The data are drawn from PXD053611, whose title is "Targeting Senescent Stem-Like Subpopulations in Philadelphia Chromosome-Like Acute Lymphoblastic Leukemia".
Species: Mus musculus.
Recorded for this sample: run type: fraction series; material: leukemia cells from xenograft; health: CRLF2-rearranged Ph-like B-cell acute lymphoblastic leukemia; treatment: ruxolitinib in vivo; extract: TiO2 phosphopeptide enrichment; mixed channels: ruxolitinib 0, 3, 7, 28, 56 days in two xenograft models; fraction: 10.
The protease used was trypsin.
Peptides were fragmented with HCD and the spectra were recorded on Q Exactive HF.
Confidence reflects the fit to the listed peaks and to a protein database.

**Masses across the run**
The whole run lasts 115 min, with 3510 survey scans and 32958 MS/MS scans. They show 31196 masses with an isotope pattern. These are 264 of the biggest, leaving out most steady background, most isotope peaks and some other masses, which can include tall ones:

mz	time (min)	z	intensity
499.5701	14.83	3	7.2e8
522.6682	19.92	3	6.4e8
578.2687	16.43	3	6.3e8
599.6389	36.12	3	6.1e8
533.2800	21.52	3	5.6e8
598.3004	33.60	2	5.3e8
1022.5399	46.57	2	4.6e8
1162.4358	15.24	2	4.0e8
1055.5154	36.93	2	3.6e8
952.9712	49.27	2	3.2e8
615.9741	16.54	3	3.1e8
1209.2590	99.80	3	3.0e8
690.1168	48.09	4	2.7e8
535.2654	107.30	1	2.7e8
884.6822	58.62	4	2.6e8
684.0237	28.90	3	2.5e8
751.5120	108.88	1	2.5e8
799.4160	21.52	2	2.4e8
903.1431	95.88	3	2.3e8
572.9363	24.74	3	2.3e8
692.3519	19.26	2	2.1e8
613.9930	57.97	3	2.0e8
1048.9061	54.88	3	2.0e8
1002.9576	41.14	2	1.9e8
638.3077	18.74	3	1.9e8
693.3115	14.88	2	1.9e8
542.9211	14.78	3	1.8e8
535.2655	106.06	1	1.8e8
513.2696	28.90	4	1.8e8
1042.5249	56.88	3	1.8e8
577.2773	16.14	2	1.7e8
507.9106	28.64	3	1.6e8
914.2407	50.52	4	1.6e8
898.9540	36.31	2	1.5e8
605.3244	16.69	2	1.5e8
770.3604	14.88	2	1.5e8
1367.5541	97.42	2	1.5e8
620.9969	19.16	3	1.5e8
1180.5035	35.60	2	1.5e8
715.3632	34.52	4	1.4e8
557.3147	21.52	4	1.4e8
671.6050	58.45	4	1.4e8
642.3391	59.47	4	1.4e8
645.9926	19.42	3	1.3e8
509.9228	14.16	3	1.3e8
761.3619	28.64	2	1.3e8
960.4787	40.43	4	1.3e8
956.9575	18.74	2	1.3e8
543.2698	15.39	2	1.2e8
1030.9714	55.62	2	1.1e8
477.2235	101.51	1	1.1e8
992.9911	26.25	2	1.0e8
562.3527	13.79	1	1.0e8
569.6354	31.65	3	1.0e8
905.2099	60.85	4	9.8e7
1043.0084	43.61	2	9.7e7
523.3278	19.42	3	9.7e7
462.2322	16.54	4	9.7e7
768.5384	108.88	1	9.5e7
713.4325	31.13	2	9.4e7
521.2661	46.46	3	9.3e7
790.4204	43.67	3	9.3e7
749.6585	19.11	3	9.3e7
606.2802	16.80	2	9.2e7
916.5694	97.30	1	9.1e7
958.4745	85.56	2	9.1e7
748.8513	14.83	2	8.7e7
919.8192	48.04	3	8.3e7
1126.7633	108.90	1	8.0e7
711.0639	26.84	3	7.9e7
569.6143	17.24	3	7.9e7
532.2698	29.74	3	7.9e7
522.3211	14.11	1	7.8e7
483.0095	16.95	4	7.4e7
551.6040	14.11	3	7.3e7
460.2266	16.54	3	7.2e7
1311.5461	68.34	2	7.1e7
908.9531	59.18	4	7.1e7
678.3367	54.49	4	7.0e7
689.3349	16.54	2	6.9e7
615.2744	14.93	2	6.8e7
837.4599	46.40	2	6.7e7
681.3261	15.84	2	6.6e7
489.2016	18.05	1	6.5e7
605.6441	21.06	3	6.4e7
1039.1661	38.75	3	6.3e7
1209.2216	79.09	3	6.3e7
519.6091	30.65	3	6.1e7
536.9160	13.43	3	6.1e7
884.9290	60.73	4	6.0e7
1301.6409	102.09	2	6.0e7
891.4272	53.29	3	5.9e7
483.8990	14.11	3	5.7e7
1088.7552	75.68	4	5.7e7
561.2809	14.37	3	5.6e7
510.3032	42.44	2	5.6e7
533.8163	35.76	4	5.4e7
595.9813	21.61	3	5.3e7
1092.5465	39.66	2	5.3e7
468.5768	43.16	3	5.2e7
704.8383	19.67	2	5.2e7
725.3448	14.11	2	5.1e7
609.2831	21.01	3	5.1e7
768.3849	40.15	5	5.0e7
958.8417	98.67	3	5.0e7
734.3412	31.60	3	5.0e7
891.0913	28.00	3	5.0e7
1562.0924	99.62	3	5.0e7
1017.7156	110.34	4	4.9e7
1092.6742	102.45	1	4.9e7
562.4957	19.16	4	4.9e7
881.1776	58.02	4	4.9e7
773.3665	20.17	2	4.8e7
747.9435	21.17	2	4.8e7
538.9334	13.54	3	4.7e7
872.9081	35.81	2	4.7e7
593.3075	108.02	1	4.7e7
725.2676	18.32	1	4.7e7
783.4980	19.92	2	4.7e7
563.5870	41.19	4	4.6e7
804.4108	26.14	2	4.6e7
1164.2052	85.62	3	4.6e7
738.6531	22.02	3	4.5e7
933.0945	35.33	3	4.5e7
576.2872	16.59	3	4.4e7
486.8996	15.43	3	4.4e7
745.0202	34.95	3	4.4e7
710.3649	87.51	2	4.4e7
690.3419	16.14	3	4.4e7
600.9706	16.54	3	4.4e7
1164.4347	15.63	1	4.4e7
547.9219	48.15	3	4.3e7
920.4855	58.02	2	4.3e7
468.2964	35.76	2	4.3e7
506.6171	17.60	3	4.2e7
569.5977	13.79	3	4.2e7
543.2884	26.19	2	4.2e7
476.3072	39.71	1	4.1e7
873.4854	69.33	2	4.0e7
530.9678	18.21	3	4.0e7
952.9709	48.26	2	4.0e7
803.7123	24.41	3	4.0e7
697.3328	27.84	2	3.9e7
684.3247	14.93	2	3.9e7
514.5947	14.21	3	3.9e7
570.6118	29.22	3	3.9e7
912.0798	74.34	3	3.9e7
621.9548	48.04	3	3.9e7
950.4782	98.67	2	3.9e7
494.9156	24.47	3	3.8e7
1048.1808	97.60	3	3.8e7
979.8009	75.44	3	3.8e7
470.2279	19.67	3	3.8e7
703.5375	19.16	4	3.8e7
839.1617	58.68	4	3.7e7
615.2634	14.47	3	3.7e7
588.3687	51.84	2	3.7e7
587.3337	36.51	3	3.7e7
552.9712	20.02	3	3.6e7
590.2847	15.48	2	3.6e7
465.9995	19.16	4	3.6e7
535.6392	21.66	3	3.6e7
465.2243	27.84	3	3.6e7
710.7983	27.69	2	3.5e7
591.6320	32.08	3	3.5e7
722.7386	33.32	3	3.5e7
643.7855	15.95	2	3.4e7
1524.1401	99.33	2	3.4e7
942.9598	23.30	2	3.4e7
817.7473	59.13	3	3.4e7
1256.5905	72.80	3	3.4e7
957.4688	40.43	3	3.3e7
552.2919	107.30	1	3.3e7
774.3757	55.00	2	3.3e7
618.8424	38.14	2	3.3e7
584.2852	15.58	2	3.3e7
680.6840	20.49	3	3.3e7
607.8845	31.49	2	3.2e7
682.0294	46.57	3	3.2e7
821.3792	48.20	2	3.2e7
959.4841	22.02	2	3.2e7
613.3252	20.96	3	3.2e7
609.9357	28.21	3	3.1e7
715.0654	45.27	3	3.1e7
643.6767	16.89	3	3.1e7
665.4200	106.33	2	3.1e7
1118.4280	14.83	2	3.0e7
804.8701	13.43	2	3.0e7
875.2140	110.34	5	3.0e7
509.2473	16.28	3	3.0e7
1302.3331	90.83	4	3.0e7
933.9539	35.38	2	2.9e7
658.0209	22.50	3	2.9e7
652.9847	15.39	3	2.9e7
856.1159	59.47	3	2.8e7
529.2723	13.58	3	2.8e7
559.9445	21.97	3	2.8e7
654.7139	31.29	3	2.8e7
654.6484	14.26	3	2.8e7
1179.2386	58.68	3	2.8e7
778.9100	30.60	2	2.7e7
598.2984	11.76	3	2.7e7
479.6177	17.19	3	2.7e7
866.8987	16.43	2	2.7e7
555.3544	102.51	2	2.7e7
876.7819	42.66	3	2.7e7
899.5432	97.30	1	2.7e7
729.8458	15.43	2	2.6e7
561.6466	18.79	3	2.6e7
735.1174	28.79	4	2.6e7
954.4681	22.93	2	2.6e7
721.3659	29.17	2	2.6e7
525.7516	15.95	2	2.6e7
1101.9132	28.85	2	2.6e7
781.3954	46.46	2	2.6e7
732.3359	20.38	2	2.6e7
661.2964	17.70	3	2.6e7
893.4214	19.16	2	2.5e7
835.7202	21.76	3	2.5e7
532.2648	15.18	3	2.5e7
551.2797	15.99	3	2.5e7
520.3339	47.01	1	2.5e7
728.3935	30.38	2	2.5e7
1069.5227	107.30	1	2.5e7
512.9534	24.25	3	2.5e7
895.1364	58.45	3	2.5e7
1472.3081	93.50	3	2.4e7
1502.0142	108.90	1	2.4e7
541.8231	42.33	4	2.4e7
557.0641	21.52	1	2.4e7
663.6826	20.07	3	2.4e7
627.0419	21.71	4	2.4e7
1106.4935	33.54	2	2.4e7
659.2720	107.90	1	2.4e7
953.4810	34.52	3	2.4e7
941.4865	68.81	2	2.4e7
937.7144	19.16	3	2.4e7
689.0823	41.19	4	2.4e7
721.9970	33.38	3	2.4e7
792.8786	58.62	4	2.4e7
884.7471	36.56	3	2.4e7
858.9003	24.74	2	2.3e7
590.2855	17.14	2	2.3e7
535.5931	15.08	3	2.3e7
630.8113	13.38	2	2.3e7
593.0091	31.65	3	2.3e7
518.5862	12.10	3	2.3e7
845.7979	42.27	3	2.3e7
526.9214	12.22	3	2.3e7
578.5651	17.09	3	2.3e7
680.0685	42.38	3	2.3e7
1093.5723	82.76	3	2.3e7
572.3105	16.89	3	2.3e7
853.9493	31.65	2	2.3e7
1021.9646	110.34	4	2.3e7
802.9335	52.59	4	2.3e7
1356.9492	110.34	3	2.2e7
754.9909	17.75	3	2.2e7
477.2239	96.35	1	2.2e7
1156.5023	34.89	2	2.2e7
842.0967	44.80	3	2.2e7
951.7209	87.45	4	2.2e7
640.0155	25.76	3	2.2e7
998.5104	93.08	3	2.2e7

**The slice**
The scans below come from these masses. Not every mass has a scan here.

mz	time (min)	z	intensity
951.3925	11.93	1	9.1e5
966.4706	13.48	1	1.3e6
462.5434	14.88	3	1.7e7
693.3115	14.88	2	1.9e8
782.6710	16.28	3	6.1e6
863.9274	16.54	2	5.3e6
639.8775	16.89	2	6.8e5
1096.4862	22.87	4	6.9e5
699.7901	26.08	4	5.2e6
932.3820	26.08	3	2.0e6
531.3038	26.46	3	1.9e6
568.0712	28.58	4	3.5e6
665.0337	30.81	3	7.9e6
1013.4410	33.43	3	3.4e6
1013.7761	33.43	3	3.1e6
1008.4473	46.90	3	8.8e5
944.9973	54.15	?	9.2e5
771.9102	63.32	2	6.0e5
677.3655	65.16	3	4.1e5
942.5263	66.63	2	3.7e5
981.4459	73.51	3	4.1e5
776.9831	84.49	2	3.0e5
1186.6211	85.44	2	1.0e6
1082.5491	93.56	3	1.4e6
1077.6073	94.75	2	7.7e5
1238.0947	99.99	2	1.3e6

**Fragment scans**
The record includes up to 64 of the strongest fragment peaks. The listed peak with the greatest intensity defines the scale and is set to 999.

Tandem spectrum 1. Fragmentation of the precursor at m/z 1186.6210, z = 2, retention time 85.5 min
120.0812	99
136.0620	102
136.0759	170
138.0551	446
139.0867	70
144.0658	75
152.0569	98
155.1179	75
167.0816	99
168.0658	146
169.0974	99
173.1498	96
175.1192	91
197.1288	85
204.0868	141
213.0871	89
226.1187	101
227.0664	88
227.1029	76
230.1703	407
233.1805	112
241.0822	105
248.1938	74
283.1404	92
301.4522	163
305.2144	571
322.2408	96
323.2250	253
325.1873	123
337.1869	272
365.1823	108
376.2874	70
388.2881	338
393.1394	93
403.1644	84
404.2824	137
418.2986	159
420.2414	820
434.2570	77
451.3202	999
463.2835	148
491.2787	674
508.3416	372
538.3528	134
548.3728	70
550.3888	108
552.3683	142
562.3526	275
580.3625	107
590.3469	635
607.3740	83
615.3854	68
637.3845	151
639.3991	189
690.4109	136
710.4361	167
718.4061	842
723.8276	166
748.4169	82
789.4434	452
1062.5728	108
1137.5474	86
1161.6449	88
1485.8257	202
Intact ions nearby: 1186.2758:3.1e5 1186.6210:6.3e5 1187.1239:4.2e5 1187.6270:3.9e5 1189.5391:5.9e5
Peaks accounted for:
  451.3202 y1 +K(tmtpro)
  508.3416 y2 +G
  637.3845 y3 +E
  420.2414 b1 +(tmtpro)-D
  491.2787 b2 +A
  590.3469 b3 +V
  718.4061 b4 +Q
  789.4434 b5 +A
  748.4169 y4-18
  1062.5728 y7-98
  1161.6449 y8-98
  1485.8257 y11-98
  463.2835 a2
  562.3526 a3
  690.4109 a4
  169.0974 AP internal
  325.1873 PLN internal
  305.2144 cleaved tag
Peptide matches:
1. (tmtpro)-DAVQAPLNVS(ph)LNEEGK(tmtpro) (prob. 99%)

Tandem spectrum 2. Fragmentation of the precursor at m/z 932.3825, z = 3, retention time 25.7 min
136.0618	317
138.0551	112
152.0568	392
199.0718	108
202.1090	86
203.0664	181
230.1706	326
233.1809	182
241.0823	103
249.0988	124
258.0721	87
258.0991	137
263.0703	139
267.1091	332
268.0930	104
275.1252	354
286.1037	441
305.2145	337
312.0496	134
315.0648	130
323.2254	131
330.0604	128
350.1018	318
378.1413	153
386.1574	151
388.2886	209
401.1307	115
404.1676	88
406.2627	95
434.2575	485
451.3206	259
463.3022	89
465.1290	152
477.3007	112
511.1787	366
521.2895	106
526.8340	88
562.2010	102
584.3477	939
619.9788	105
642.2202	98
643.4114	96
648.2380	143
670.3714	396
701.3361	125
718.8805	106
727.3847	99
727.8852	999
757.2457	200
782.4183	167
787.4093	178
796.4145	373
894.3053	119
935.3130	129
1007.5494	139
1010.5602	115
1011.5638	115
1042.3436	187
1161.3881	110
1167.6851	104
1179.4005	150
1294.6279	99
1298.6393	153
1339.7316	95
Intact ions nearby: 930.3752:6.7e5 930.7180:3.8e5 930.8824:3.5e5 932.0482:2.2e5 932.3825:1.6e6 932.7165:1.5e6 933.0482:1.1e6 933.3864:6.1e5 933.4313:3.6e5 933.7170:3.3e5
Peaks accounted for:
  434.2575 b1 +(tmtpro)-E
  521.2895 b2 +S
  477.3007 b3^2 +K(tmtpro)
  526.8340 b4^2 +V
  1167.6851 b5 +N(deam)
  584.3477 b5^2
  1339.7316 b7 +GD
  670.3714 b7^2
  727.8852 b8^2 +D
  796.4145 b9^2 +H
  203.0664 y2-98
  718.8805 b8-18^2
  787.4093 b9-18^2
  406.2627 a1
  386.1574 HHE-18 internal
  404.1676 HHE internal
  511.1787 HEED internal
  305.2145 cleaved tag
Peptide matches:
1. (tmtpro)-ESK(tmtpro)VN(deam)GDDHHEEDM(ox)DMS(ph)D (prob. 50%)

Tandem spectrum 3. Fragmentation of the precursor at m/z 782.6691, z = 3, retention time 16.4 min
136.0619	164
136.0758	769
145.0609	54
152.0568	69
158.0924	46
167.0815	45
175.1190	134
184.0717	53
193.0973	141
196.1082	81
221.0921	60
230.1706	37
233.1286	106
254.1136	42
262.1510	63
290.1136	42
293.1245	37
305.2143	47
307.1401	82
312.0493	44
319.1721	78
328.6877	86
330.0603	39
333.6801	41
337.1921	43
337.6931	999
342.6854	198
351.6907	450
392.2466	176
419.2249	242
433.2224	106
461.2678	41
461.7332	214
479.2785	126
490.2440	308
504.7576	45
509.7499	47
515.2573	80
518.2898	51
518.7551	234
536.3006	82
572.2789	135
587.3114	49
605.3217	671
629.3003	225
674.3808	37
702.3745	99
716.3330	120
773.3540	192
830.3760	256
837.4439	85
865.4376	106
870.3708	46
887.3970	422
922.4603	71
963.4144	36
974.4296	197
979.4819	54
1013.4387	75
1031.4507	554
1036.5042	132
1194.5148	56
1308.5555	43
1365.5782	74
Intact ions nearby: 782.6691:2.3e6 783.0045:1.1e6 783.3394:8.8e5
Peaks accounted for:
  175.1190 y1 +R
  262.1510 y2 +S
  319.1721 y3 +G
  392.2466 b1 +(tmtpro)-S
  479.2785 b2 +S
  536.3006 b3 +G
  870.3708 b17^2
  158.0924 y1-17
  461.2678 b2-18
  518.2898 b3-18
  136.0758 imm. Y
  305.2143 cleaved tag
Peptide matches:
1. (tmtpro)-SSGGGSRGGSSSGGGGY(ph)SSGGGSR (prob. 30%)
2. (tmtpro)-SSGGGSRGGSSSGGGGYSS(ph)GGGSR (prob. 15%)
3. (tmtpro)-SSGGGSRGGSSSGGGGYS(ph)SGGGSR (prob. 10%)
4. (tmtpro)-SSGGGS(ph)RGGSSSGGGGYSSGGGSR (prob. 5%)
Positional isomers that this scan does not fully resolve.

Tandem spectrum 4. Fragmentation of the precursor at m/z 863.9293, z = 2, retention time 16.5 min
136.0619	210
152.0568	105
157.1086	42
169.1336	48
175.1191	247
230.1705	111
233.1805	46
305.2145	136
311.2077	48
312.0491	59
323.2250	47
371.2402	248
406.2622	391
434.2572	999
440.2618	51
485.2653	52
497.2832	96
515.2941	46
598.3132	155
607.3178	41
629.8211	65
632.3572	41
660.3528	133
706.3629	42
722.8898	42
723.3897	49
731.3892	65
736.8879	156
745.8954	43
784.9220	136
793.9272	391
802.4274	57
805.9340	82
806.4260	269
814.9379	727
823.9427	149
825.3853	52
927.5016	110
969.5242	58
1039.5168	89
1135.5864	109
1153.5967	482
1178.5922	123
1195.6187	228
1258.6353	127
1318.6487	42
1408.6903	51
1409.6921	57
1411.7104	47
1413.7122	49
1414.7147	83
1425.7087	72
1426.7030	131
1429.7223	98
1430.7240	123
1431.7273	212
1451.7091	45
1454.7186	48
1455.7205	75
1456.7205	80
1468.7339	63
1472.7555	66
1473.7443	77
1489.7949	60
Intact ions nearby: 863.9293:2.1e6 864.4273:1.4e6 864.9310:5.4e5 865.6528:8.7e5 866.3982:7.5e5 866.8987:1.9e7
Peaks accounted for:
  175.1191 y1 +R
  371.2402 y3 +PV
  434.2572 b1 +(tmtpro)-E
  660.3528 b3 +PE
  731.3892 b4 +A
  802.4274 b5 +A
  157.1086 y1-18
  440.2618 y4-98
  497.2832 y5-98
  969.5242 y10-98
  485.2653 y10-98^2
  1195.6187 y12-98
  598.3132 y12-98^2
  1258.6353 b10-98
  629.8211 b10-98^2
  406.2622 a1
  632.3572 a3
  814.9379 precursor-98^2
  305.2145 cleaved tag
Peptide matches:
1. (tmtpro)-EPEAASSRGS(ph)PVR (prob. 80%)
2. (tmtpro)-EPEAAS(ph)SRGSPVR (prob. 10%)
3. (tmtpro)-EPEAASS(ph)RGSPVR (prob. 5%)
Positional isomers that this scan does not fully resolve.

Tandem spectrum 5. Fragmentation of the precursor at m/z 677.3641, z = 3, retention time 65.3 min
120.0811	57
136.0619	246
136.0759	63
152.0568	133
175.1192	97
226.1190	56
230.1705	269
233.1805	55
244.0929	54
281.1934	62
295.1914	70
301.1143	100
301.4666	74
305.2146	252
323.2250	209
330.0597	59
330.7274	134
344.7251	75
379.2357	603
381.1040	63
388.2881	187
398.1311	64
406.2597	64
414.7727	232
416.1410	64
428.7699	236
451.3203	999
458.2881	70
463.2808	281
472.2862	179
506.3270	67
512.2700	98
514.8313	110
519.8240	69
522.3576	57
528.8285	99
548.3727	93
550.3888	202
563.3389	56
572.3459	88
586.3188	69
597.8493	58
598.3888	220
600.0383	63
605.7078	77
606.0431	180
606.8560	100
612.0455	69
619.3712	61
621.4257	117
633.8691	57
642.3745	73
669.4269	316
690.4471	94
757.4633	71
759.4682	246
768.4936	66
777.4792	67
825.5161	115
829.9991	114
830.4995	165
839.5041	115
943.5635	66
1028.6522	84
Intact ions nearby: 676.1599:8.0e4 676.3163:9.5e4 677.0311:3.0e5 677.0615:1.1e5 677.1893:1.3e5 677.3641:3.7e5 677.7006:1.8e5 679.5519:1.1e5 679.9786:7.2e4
Peaks accounted for: nothing assigned
Peptide matches: unassigned

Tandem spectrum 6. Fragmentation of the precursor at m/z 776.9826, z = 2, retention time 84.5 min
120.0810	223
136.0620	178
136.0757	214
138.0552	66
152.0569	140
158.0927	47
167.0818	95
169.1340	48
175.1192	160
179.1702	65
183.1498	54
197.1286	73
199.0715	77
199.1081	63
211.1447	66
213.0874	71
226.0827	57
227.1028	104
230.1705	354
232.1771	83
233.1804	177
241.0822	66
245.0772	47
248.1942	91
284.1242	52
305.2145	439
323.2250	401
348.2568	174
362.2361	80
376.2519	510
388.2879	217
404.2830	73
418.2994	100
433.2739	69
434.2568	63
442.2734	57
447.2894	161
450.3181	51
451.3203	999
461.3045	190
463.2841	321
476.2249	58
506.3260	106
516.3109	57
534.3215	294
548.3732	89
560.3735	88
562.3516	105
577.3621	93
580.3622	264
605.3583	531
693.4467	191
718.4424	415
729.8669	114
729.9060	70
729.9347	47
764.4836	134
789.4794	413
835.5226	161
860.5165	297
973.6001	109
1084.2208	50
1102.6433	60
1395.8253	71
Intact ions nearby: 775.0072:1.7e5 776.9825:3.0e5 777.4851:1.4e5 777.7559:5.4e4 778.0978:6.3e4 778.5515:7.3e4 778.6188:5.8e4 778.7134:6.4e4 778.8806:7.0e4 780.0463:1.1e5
Peaks accounted for:
  451.3203 y1 +K(tmtpro)
  580.3622 y2 +E
  693.4467 y3 +L
  764.4836 y4 +A
  835.5226 y5 +A
  376.2519 b1 +(tmtpro)-A
  463.2841 b2 +S
  534.3215 b3 +A
  605.3583 b4 +A
  718.4424 b5 +L
  789.4794 b6 +A
  860.5165 b7 +A
  973.6001 b8 +L
  1102.6433 b9 +E
  562.3516 y2-18
  516.3109 b3-18
  348.2568 a1
  506.3260 a3
  577.3621 a4
  305.2145 cleaved tag
Peptide matches:
1. (tmtpro)-ASAALAALEK(tmtpro) (prob. 99%)

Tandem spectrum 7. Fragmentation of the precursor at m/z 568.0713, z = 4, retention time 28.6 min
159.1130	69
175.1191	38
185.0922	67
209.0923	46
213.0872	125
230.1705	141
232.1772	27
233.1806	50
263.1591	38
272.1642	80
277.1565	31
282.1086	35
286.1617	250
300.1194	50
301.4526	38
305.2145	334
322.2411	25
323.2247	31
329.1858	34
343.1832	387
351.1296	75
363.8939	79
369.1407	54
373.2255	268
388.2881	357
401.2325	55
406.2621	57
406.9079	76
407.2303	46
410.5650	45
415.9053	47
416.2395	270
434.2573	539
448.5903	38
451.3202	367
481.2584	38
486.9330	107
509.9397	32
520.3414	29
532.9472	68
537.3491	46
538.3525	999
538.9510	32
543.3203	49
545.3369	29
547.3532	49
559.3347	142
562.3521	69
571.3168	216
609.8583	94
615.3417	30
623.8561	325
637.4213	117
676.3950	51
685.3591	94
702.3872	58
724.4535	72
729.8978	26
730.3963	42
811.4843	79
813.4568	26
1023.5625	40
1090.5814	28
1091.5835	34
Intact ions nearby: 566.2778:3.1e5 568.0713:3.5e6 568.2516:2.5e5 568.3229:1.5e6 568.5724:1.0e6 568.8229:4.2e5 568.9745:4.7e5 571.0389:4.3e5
Peaks accounted for:
  451.3202 y1 +K(tmtpro)
  448.5903 y8^3
  434.2573 b1 +(tmtpro)-E
  571.3168 b2 +H
  286.1617 b2^2
  813.4568 b4 +EL
  407.2303 b4^2
  415.9053 b7^3 +LYR
  277.1565 b2-18^2
  406.2621 a1
  543.3203 a2
  305.2145 cleaved tag
Peptide matches:
1. (tmtpro)-EHELLYRINAQM(ox)K(tmtpro) (prob. 95%)

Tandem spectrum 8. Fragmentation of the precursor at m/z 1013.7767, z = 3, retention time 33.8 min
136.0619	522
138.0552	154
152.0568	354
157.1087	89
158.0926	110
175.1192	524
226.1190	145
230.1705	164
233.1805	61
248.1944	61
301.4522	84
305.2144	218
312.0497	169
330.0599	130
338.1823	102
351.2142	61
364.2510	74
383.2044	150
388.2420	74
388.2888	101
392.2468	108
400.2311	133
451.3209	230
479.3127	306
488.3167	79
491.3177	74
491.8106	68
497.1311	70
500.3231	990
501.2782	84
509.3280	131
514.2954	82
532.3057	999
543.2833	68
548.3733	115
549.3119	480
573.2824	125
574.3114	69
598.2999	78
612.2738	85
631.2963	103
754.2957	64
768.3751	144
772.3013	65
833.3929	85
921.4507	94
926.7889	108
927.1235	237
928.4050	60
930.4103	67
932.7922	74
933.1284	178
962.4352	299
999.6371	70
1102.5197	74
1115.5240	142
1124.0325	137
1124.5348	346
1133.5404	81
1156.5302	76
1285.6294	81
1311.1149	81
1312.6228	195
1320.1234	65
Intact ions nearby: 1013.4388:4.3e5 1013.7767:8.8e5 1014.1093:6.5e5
Peaks accounted for:
  175.1192 y1 +R
  400.2311 y3 +PQ
  501.2782 y4 +T
  833.3929 y7 +C(cam)TA
  962.4352 y8 +E
  392.2468 b1 +(tmtpro)-S
  157.1087 y1-18
  158.0926 y1-17
  383.2044 y3-17
  532.3057 b3-98
  612.2738 b3-18
  364.2510 a1
  351.2142 PPR internal
  305.2144 cleaved tag
Peptide matches:
1. (tmtpro)-SGT(ph)PPRPGS(ph)VTNM(ox)QADEC(cam)TATPQR isolated at M+1 (prob. 35%)
2. (tmtpro)-SGT(ph)PPRPGSVT(ph)NM(ox)QADEC(cam)TATPQR isolated at M+1 (prob. 25%)
3. (tmtpro)-SGT(ph)PPRP(ox)GS(ph)VTNMQADEC(cam)TATPQR isolated at M+1 (prob. 20%)
Positional isomers that this scan does not fully resolve.

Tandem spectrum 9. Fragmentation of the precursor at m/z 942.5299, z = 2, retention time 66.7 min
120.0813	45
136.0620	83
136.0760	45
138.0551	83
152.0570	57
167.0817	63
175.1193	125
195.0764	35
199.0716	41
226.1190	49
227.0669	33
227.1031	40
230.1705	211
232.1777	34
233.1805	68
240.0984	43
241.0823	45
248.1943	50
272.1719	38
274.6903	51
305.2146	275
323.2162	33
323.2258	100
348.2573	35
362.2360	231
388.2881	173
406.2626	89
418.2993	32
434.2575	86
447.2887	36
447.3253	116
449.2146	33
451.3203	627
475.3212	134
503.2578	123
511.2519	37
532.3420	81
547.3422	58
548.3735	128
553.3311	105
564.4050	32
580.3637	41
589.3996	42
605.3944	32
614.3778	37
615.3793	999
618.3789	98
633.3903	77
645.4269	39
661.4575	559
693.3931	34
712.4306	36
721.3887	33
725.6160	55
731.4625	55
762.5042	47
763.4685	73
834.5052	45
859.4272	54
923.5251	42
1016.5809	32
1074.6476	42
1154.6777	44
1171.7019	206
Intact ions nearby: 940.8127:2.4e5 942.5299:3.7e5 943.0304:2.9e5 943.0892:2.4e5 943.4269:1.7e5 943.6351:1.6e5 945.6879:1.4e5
Peaks accounted for:
  451.3203 y1 +K(tmtpro)
  564.4050 y2 +I
  661.4575 y3 +P
  762.5042 y4 +T
  1074.6476 y7 +PNT
  1171.7019 y8 +P
  362.2360 b1 +(tmtpro)-G
  475.3212 b2 +I
  532.3420 b3 +G
  1154.6777 y8-17
  615.3793 b4-98
  712.4306 b5-98
  923.5251 b7-98
  447.3253 a2
  511.2519 PPNTT internal
  305.2146 cleaved tag
Peptide matches:
1. (tmtpro)-GIGT(ph)PPNTTPIK(tmtpro) (prob. 99%)

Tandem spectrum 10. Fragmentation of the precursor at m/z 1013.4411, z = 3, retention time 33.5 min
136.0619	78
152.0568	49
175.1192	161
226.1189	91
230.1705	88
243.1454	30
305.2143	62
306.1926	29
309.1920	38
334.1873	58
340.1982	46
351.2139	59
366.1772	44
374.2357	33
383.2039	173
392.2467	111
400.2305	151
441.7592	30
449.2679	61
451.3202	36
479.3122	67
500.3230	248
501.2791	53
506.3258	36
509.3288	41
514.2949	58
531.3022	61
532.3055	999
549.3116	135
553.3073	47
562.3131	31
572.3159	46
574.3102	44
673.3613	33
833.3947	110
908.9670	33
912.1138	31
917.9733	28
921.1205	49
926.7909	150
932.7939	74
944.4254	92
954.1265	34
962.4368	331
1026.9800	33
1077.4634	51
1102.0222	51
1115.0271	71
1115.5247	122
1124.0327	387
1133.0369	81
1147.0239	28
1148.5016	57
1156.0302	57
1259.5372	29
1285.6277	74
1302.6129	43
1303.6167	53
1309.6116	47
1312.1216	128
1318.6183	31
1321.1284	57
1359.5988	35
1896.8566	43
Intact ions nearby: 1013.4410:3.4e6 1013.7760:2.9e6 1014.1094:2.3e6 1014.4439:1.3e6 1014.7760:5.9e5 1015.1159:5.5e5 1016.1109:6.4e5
Peaks accounted for:
  175.1192 y1 +R
  400.2305 y3 +PQ
  501.2791 y4 +T
  572.3159 y5 +A
  673.3613 y6 +T
  833.3947 y7 +C(cam)
  962.4368 y8 +E
  1077.4634 y9 +D
  1148.5016 y10 +A
  392.2467 b1 +(tmtpro)-S
  449.2679 b2 +G
  383.2039 y3-17
  944.4254 y8-18
  1259.5372 y11-17
  1359.5988 y12-64
  1156.0302 y21-98^2
  532.3055 b3-98
  441.7592 b6-98^2
  562.3131 b9-98^2
  226.1189 PQ internal
  351.2139 PPR internal
  305.2143 cleaved tag
Peptide matches:
1. (tmtpro)-SGT(ph)PPRPGSVT(ph)NM(ox)QADEC(cam)TATPQR (prob. 85%)
2. (tmtpro)-SGT(ph)PPRPGS(ph)VTNM(ox)QADEC(cam)TATPQR (prob. 15%)
Positional isomers that this scan does not fully resolve.

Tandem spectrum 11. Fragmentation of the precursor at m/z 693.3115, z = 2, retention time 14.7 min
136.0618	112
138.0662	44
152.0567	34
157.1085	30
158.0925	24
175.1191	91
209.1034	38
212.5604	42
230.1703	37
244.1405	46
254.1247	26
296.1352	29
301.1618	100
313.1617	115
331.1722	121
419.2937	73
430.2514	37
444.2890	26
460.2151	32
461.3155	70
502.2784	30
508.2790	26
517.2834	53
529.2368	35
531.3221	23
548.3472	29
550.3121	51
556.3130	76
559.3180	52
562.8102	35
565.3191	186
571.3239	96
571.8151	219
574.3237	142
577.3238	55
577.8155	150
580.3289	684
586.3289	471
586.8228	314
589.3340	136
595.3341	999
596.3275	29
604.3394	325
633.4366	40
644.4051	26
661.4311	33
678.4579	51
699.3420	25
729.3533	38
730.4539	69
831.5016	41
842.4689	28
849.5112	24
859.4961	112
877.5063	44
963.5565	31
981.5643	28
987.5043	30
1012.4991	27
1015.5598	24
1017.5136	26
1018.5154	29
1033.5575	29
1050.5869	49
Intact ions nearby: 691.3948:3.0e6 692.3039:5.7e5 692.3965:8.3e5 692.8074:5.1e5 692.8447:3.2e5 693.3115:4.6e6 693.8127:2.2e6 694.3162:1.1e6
Peaks accounted for:
  175.1191 y1 +R
  461.3155 b1 +(tmtpro)-R
  548.3472 b2 +S
  661.4311 b3 +I
  157.1085 y1-18
  158.0925 y1-17
  244.1405 y2-98
  331.1722 y3-98
  460.2151 y4-98
  531.3221 b2-17
  644.4051 b3-17
  730.4539 b4-98
  859.4961 b5-98
  430.2514 b5-98^2
  633.4366 a3
Peptide matches:
1. (tmtpro)-RSIS(ph)ESS(ph)R (prob. 80%)
2. (tmtpro)-RSIS(ph)ES(ph)SR (prob. 10%)
Positional isomers that this scan does not fully resolve.

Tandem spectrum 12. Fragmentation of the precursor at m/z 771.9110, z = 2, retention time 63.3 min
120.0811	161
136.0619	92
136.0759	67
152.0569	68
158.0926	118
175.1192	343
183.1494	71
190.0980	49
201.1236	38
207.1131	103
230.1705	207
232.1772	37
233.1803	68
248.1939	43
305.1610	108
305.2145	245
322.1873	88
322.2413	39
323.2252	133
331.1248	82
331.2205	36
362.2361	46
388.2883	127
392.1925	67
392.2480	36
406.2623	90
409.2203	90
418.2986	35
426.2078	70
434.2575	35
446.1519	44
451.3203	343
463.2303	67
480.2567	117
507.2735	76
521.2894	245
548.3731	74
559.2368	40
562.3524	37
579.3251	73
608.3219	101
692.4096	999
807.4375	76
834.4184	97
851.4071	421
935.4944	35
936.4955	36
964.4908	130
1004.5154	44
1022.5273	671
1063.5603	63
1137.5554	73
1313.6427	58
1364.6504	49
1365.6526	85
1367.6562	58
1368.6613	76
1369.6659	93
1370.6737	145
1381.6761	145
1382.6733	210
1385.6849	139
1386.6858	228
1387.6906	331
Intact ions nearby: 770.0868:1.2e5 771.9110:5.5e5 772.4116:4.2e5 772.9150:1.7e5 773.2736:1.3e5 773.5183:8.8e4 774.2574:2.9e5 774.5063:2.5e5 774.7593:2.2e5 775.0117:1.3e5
Peaks accounted for:
  175.1192 y1 +R
  322.1873 y2 +F
  409.2203 y3 +S
  480.2567 y4 +A
  579.3251 y5 +V
  692.4096 y6 +L
  807.4375 y7 +D
  935.4944 y8 +Q
  1022.5273 y9 +S
  1137.5554 y10 +D
  406.2623 b1 +(tmtpro)-T
  521.2894 b2 +D
  608.3219 b3 +S
  851.4071 b5 +QD
  964.4908 b6 +L
  1063.5603 b7 +V
  158.0926 y1-17
  305.1610 y2-17
  392.1925 y3-17
  463.2303 y4-17
  1004.5154 y9-18
  936.4955 a6
  331.1248 DSQ internal
  446.1519 DSQD internal
  120.0811 imm. F
  305.2145 cleaved tag
Peptide matches:
1. (tmtpro)-TDSQDLVASFR (prob. 99%)

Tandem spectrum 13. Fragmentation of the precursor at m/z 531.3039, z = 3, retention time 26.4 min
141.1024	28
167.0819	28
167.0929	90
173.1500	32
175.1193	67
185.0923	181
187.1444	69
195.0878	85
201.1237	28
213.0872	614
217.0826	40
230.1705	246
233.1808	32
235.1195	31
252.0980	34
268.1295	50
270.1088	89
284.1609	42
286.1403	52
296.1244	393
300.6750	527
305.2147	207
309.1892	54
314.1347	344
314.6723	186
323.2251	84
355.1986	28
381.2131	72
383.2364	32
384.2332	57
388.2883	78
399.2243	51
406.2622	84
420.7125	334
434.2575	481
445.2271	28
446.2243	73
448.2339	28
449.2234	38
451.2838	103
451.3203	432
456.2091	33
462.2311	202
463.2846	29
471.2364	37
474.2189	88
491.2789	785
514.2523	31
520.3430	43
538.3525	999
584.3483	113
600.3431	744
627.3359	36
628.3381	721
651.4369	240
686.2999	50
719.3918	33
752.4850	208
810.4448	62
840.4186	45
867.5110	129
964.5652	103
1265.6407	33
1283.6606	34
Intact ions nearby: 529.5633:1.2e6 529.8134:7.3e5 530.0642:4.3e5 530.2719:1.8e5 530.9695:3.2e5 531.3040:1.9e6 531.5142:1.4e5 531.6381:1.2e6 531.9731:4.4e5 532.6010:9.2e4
Peaks accounted for:
  451.3203 y1 +K(tmtpro)
  538.3525 y2 +S
  651.4369 y3 +L
  752.4850 y4 +T
  867.5110 y5 +D
  964.5652 y6 +P
  434.2575 b1 +(tmtpro)-E
  491.2789 b2 +G
  628.3381 b3 +H
  314.6723 b3^2
  840.4186 b5 +PD
  420.7125 b5^2
  471.2364 b6^2 +T
  520.3430 y2-18
  462.2311 b6-18^2
  406.2622 a1
  463.2846 a2
  600.3431 a3
  167.0929 GH-28 internal
  185.0923 PD-28 internal
  195.0878 GH internal
  201.1237 LS internal
  213.0872 PD internal
  217.0826 DT internal
  235.1195 HP internal
  296.1244 PDT-18 internal
  314.1347 PDT internal
  514.2523 PDTLS internal
  305.2147 cleaved tag
Peptide matches:
1. (tmtpro)-EGHPDTLSK(tmtpro) (prob. 99%)

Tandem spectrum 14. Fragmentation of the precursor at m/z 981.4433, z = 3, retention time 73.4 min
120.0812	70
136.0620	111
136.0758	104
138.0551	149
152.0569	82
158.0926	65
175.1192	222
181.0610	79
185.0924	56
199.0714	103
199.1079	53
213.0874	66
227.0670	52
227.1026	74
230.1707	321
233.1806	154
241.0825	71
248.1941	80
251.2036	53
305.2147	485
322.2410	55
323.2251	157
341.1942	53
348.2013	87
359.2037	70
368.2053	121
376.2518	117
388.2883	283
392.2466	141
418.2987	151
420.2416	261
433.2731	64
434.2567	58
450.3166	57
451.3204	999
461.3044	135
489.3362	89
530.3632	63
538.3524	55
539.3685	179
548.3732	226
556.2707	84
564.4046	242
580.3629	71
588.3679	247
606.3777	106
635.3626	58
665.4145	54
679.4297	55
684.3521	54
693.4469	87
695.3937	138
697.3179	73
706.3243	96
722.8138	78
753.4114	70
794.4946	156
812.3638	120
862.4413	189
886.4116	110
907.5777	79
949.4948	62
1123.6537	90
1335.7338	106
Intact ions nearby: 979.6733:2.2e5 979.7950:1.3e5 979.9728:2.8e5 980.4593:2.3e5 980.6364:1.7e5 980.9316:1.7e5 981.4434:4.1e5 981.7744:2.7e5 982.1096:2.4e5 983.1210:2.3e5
Peaks accounted for:
  451.3204 y1 +K(tmtpro)
  564.4046 y2 +L
  693.4469 y3 +E
  794.4946 y4 +T
  907.5777 y5 +I
  1123.6537 y7 +SE
  1335.7338 y9 +PD
  420.2416 b1 +(tmtpro)-D
  684.3521 b3 +TY
  886.4116 b5 +SD
  556.2707 b7-98^2
  392.2466 a1
  136.0758 imm. Y
  305.2147 cleaved tag
Peptide matches:
1. (tmtpro)-DTYSDRS(ph)GSSS(ph)PDSEITELK(tmtpro) (prob. 55%)
2. (tmtpro)-DTYSDRS(ph)GSS(ph)SPDSEITELK(tmtpro) (prob. 10%)
3. (tmtpro)-DTYSDRS(ph)GS(ph)SSPDSEITELK(tmtpro) (prob. 10%)
4. (tmtpro)-DTYSDRSGSS(ph)S(ph)PDSEITELK(tmtpro) (prob. 5%)
Positional isomers that this scan does not fully resolve.

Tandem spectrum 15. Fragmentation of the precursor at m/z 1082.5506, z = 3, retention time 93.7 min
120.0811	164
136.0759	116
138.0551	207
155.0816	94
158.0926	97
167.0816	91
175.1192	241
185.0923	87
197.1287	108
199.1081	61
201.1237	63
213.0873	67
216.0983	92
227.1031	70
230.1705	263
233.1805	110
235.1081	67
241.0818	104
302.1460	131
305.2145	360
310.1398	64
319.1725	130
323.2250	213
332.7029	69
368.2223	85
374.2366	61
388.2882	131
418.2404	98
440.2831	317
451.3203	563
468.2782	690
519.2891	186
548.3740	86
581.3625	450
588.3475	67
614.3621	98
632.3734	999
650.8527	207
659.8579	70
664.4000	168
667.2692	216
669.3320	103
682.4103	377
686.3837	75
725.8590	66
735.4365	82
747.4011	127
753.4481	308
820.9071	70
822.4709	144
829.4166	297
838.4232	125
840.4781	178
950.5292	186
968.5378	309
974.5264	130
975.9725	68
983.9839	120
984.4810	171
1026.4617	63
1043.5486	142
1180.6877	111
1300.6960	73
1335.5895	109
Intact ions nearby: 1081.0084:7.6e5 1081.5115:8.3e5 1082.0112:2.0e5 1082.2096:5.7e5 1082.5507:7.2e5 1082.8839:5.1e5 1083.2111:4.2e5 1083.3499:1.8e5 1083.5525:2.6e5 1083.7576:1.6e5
Peaks accounted for:
  175.1192 y1 +R
  319.1725 y3 +GS
  418.2404 y4 +V
  519.2891 y5 +T
  632.3734 y6 +I
  747.4011 y7 +D
  974.5264 y9 +NL
  468.2782 b1 +(tmtpro)-Y
  581.3625 b2 +L
  682.4103 b3 +T
  753.4481 b4 +A
  840.4781 b5 +S
  968.5378 b6 +Q
  1180.6877 b8 +LV
  158.0926 y1-17
  302.1460 y3-17
  614.3621 y6-18
  1043.5486 y10-98
  1300.6960 y12-98
  650.8527 y12-98^2
  829.4166 y15-98^2
  983.9839 y18-98^2
  664.4000 b3-18
  735.4365 b4-18
  822.4709 b5-18
  950.5292 b6-18
  440.2831 a1
  185.0923 PD-28 internal
  197.1287 VP internal
  201.1237 TV internal
  213.0873 PD internal
  216.0983 SQ internal
  310.1398 PPD internal
  667.2692 PPDNQD internal
  136.0759 imm. Y
  305.2145 cleaved tag
  984.4810 y18-98^2 13C
Peptide matches:
1. (tmtpro)-YLTASQLVPPDNQDTRS(ph)NLDITVGSR isolated at M+1 (prob. 90%)
2. (tmtpro)-YLTASQLVPPDNQDT(ph)RSNLDITVGSR isolated at M+1 (prob. 5%)
Positional isomers that this scan does not fully resolve.

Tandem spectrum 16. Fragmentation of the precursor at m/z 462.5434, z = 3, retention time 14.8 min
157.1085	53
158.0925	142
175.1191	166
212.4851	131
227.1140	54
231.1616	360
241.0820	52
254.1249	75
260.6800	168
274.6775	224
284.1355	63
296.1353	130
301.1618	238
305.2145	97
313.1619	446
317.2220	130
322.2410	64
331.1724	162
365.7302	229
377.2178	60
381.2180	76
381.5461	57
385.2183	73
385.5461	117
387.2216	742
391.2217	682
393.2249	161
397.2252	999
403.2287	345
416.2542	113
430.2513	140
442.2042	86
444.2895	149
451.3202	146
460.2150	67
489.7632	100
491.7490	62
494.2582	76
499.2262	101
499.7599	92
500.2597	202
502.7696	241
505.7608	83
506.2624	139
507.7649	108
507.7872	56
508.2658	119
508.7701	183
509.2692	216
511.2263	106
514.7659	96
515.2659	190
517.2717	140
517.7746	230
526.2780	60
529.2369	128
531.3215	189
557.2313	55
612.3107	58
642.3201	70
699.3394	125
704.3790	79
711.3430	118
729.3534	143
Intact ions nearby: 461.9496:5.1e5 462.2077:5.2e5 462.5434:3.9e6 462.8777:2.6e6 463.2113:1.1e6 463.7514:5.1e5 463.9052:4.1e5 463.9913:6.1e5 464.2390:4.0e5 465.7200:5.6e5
Peaks accounted for:
  175.1191 y1 +R
  231.1616 b1^2 +(tmtpro)-R
  274.6775 b2^2 +S
  157.1085 y1-18
  158.0925 y1-17
  331.1724 y3-98
  460.2150 y4-98
  531.3215 b2-17
  365.7302 b4-98^2
  430.2513 b5-98^2
  305.2145 cleaved tag
Peptide matches:
1. (tmtpro)-RSIS(ph)ESS(ph)R (prob. 70%)
2. (tmtpro)-RSIS(ph)ES(ph)SR (prob. 20%)
Positional isomers that this scan does not fully resolve.

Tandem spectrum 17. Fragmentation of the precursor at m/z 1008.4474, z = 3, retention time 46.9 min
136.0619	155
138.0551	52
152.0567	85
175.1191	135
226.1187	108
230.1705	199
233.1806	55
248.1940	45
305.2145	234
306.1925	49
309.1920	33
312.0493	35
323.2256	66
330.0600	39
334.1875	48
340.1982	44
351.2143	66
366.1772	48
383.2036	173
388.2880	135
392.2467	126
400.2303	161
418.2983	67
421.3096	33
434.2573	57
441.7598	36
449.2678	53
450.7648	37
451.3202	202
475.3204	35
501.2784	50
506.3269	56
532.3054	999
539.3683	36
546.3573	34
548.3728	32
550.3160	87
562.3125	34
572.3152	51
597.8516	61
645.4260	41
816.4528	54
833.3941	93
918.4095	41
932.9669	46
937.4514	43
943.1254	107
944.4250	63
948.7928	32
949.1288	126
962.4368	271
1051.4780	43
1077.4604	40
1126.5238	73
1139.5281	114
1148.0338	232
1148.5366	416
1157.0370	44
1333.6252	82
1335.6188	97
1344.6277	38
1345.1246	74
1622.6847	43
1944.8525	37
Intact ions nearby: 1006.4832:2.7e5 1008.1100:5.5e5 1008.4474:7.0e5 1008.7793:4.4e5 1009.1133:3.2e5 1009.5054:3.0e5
Peaks accounted for:
  175.1191 y1 +R
  400.2303 y3 +PQ
  501.2784 y4 +T
  572.3152 y5 +A
  833.3941 y7 +C(cam)T
  962.4368 y8 +E
  1077.4604 y9 +D
  1622.6847 y14
  392.2467 b1 +(tmtpro)-S
  449.2678 b2 +G
  383.2036 y3-17
  944.4250 y8-18
  1944.8525 y18-98
  1148.0338 y21-98^2
  532.3054 b3-98
  441.7598 b6-98^2
  226.1187 PQ internal
  351.2143 PPR internal
  305.2145 cleaved tag
  1148.5366 y21-98^2 13C
Peptide matches:
1. (tmtpro)-SGT(ph)PPRPGS(ph)VTNMQADEC(cam)TATPQR isolated at M+1 (prob. 50%)
2. (tmtpro)-SGT(ph)PPRPGSVT(ph)NMQADEC(cam)TATPQR isolated at M+1 (prob. 50%)
Positional isomers that this scan does not fully resolve.

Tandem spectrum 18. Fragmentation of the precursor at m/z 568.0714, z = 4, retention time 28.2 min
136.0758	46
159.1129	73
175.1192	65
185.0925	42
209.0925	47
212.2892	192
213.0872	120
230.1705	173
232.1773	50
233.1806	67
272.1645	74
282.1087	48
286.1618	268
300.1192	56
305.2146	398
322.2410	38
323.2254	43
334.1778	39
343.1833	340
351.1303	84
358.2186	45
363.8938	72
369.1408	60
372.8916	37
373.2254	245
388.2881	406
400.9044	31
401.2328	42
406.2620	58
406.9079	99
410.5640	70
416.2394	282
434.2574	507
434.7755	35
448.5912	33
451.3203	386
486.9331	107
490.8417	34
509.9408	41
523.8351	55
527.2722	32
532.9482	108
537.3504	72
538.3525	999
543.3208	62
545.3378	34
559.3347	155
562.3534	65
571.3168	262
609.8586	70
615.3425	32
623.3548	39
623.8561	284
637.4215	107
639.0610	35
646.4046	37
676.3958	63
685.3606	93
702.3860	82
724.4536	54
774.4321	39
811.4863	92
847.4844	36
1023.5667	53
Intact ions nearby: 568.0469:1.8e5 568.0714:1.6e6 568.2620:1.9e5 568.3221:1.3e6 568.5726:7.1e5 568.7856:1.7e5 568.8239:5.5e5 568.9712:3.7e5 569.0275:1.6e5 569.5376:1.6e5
The same precursor as scan 7 and at about the same time. The peaks in common include that scan's b1, b2, b2^2, y1 and y8^3.
Peaks accounted for:
  451.3203 y1 +K(tmtpro)
  448.5912 y8^3
  434.2574 b1 +(tmtpro)-E
  571.3168 b2 +H
  286.1618 b2^2
  623.3548 b7^2
  406.2620 a1
  543.3208 a2
  136.0758 imm. Y
  305.2146 cleaved tag
Peptide matches:
1. (tmtpro)-EHELLYRINAQM(ox)K(tmtpro) (prob. 90%)

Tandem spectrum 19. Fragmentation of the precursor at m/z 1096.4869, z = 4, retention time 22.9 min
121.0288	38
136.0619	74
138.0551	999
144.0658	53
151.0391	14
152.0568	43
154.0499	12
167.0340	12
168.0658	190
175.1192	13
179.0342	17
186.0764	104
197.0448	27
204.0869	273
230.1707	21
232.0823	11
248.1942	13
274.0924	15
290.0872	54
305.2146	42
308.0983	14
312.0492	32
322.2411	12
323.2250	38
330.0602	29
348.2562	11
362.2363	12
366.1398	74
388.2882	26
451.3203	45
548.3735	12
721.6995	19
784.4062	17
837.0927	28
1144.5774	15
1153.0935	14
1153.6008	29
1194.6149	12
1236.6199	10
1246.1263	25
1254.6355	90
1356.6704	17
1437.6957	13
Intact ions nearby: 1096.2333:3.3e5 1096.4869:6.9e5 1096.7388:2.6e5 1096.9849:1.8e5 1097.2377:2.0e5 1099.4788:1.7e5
Peaks accounted for: nothing assigned
Peptide matches: none found

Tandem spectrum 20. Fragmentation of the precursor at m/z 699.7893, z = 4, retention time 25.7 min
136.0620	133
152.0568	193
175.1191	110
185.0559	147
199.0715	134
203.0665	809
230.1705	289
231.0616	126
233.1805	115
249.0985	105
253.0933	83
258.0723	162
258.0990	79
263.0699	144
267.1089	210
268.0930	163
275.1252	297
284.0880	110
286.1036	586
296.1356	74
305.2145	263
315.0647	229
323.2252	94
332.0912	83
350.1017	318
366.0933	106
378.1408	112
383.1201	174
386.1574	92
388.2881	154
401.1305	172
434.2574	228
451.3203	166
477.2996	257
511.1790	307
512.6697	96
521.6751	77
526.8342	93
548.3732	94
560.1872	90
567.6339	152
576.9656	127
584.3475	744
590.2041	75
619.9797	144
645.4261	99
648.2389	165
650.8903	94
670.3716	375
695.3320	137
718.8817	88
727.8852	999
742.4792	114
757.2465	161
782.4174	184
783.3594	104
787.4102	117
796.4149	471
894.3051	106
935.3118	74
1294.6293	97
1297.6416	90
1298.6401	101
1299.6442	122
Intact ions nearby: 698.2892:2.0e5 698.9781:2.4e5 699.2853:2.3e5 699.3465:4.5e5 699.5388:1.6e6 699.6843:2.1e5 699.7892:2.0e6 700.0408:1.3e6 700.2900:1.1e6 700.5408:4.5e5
Peaks accounted for:
  434.2574 b1 +(tmtpro)-E
  477.2996 b3^2 +SK(tmtpro)
  526.8342 b4^2 +V
  584.3475 b5^2 +N(deam)
  670.3716 b7^2 +GD
  727.8852 b8^2 +D
  796.4149 b9^2 +H
  576.9656 b10^3 +H
  619.9797 b11^3 +E
  783.3594 b15^3
  203.0665 y2-98
  350.1017 y3-98
  718.8817 b8-18^2
  787.4102 b9-18^2
  511.1790 HEED internal
  305.2145 cleaved tag
Peptide matches:
1. (tmtpro)-ESK(tmtpro)VN(deam)GDDHHEEDMDM(ox)S(ph)D isolated at M+1 (prob. 60%)

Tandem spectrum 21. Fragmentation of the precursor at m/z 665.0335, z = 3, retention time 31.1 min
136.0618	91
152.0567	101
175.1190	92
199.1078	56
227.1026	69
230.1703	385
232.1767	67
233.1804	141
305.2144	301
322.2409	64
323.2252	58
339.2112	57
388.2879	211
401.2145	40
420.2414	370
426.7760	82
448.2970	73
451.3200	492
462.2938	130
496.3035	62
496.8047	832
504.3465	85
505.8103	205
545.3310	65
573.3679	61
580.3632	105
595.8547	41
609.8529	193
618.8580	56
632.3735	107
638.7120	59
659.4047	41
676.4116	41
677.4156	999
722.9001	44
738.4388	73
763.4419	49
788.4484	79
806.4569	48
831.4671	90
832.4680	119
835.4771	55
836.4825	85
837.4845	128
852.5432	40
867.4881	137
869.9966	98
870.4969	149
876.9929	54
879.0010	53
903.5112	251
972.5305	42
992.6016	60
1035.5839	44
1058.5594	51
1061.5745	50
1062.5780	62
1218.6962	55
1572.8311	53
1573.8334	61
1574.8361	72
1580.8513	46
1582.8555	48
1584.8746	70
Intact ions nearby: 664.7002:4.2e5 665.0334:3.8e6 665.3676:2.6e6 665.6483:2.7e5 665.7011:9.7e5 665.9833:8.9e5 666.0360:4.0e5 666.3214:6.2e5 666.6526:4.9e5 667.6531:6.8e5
Peaks accounted for:
  451.3200 y1 +K(tmtpro)
  580.3632 y2 +E
  677.4156 y3 +P
  339.2112 y3^2
  806.4569 y4 +E
  903.5112 y5 +P
  420.2414 b1 +(tmtpro)-D
  852.5432 b2 +K(tmtpro)
  426.7760 b2^2
  462.2938 b3^2 +A
  659.4047 y3-18
  788.4484 y4-18
  972.5305 y6-98
  738.4388 y8-98^2
  992.6016 b4-98
  496.8047 b4-98^2
  545.3310 b5-98^2
  1218.6962 b6-98
  609.8529 b6-98^2
  722.9001 b8-98^2
  632.3735 precursor-98^3
  199.1078 PE-28 internal
  227.1026 PE internal
  504.3465 K(tmtpro)A internal
  305.2144 cleaved tag
Peptide matches:
1. (tmtpro)-DK(tmtpro)AS(ph)PEPEK(tmtpro) (prob. 99%)

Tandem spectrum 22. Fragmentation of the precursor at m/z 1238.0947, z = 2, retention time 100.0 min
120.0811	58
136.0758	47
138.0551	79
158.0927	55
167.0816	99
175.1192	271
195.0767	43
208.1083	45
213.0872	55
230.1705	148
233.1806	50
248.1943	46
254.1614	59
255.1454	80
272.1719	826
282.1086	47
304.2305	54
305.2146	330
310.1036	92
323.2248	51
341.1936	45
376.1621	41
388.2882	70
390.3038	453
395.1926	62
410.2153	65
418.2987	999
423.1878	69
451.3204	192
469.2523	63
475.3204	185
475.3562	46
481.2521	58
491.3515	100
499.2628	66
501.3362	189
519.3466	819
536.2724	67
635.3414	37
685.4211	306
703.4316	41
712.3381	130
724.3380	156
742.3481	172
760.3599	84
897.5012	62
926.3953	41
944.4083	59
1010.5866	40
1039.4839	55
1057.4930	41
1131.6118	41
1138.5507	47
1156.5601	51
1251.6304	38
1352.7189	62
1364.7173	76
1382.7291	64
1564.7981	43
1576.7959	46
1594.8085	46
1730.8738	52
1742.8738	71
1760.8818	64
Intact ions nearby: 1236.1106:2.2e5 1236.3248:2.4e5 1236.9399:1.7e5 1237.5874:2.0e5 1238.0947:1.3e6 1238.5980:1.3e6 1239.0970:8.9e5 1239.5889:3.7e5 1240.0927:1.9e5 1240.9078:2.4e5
Peaks accounted for:
  175.1192 y1 +R
  272.1719 y2 +P
  418.2987 b1 +(tmtpro)-L
  519.3466 b2 +T
  158.0927 y1-17
  254.1614 y2-18
  255.1454 y2-17
  341.1936 y3-98
  499.2628 y5-98
  742.3481 y7-98
  944.4083 y9-98
  1057.4930 y10-98
  1156.5601 y11-98
  1382.7291 y13-98
  1594.8085 y15-98
  501.3362 b2-18
  685.4211 b4-98
  897.5012 b6-98
  1010.5866 b7-98
  390.3038 a1
  491.3515 a2
  213.0872 PD internal
  305.2146 cleaved tag
Peptide matches:
1. (tmtpro)-LTPS(ph)PDIIVLSDNEASS(ph)PR (prob. 98%)

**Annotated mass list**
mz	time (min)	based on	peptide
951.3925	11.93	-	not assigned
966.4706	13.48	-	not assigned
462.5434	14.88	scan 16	(tmtpro)-RSIS(ph)ESS(ph)R (site uncertain)
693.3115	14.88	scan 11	(tmtpro)-RSIS(ph)ESS(ph)R (site uncertain)
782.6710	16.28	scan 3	(tmtpro)-SSGGGSRGGSSSGGGGY(ph)SSGGGSR (only a guess)
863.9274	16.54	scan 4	(tmtpro)-EPEAASSRGS(ph)PVR (site uncertain)
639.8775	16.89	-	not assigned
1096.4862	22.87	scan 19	not assigned
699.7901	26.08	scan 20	(tmtpro)-ESK(tmtpro)VN(deam)GDDHHEEDMDM(ox)S(ph)D isolated at M+1 (uncertain)
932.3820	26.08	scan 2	(tmtpro)-ESK(tmtpro)VN(deam)GDDHHEEDM(ox)DMS(ph)D (uncertain)
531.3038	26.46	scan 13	(tmtpro)-EGHPDTLSK(tmtpro)
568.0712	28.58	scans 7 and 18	(tmtpro)-EHELLYRINAQM(ox)K(tmtpro)
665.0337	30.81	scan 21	(tmtpro)-DK(tmtpro)AS(ph)PEPEK(tmtpro)
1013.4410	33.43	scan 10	(tmtpro)-SGT(ph)PPRPGSVT(ph)NM(ox)QADEC(cam)TATPQR (site uncertain)
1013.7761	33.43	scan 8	(tmtpro)-SGT(ph)PPRPGS(ph)VTNM(ox)QADEC(cam)TATPQR isolated at M+1 (only a guess)
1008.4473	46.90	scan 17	(tmtpro)-SGT(ph)PPRPGS(ph)VTNMQADEC(cam)TATPQR isolated at M+1 (site uncertain)
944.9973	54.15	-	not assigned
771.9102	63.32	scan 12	(tmtpro)-TDSQDLVASFR
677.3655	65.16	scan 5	not assigned
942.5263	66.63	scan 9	(tmtpro)-GIGT(ph)PPNTTPIK(tmtpro)
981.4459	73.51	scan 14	(tmtpro)-DTYSDRS(ph)GSSS(ph)PDSEITELK(tmtpro) (site uncertain)
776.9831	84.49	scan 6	(tmtpro)-ASAALAALEK(tmtpro)
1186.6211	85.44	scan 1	(tmtpro)-DAVQAPLNVS(ph)LNEEGK(tmtpro)
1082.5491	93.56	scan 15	(tmtpro)-YLTASQLVPPDNQDTRS(ph)NLDITVGSR isolated at M+1 (site uncertain)
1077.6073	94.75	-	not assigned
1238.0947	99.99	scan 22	(tmtpro)-LTPS(ph)PDIIVLSDNEASS(ph)PR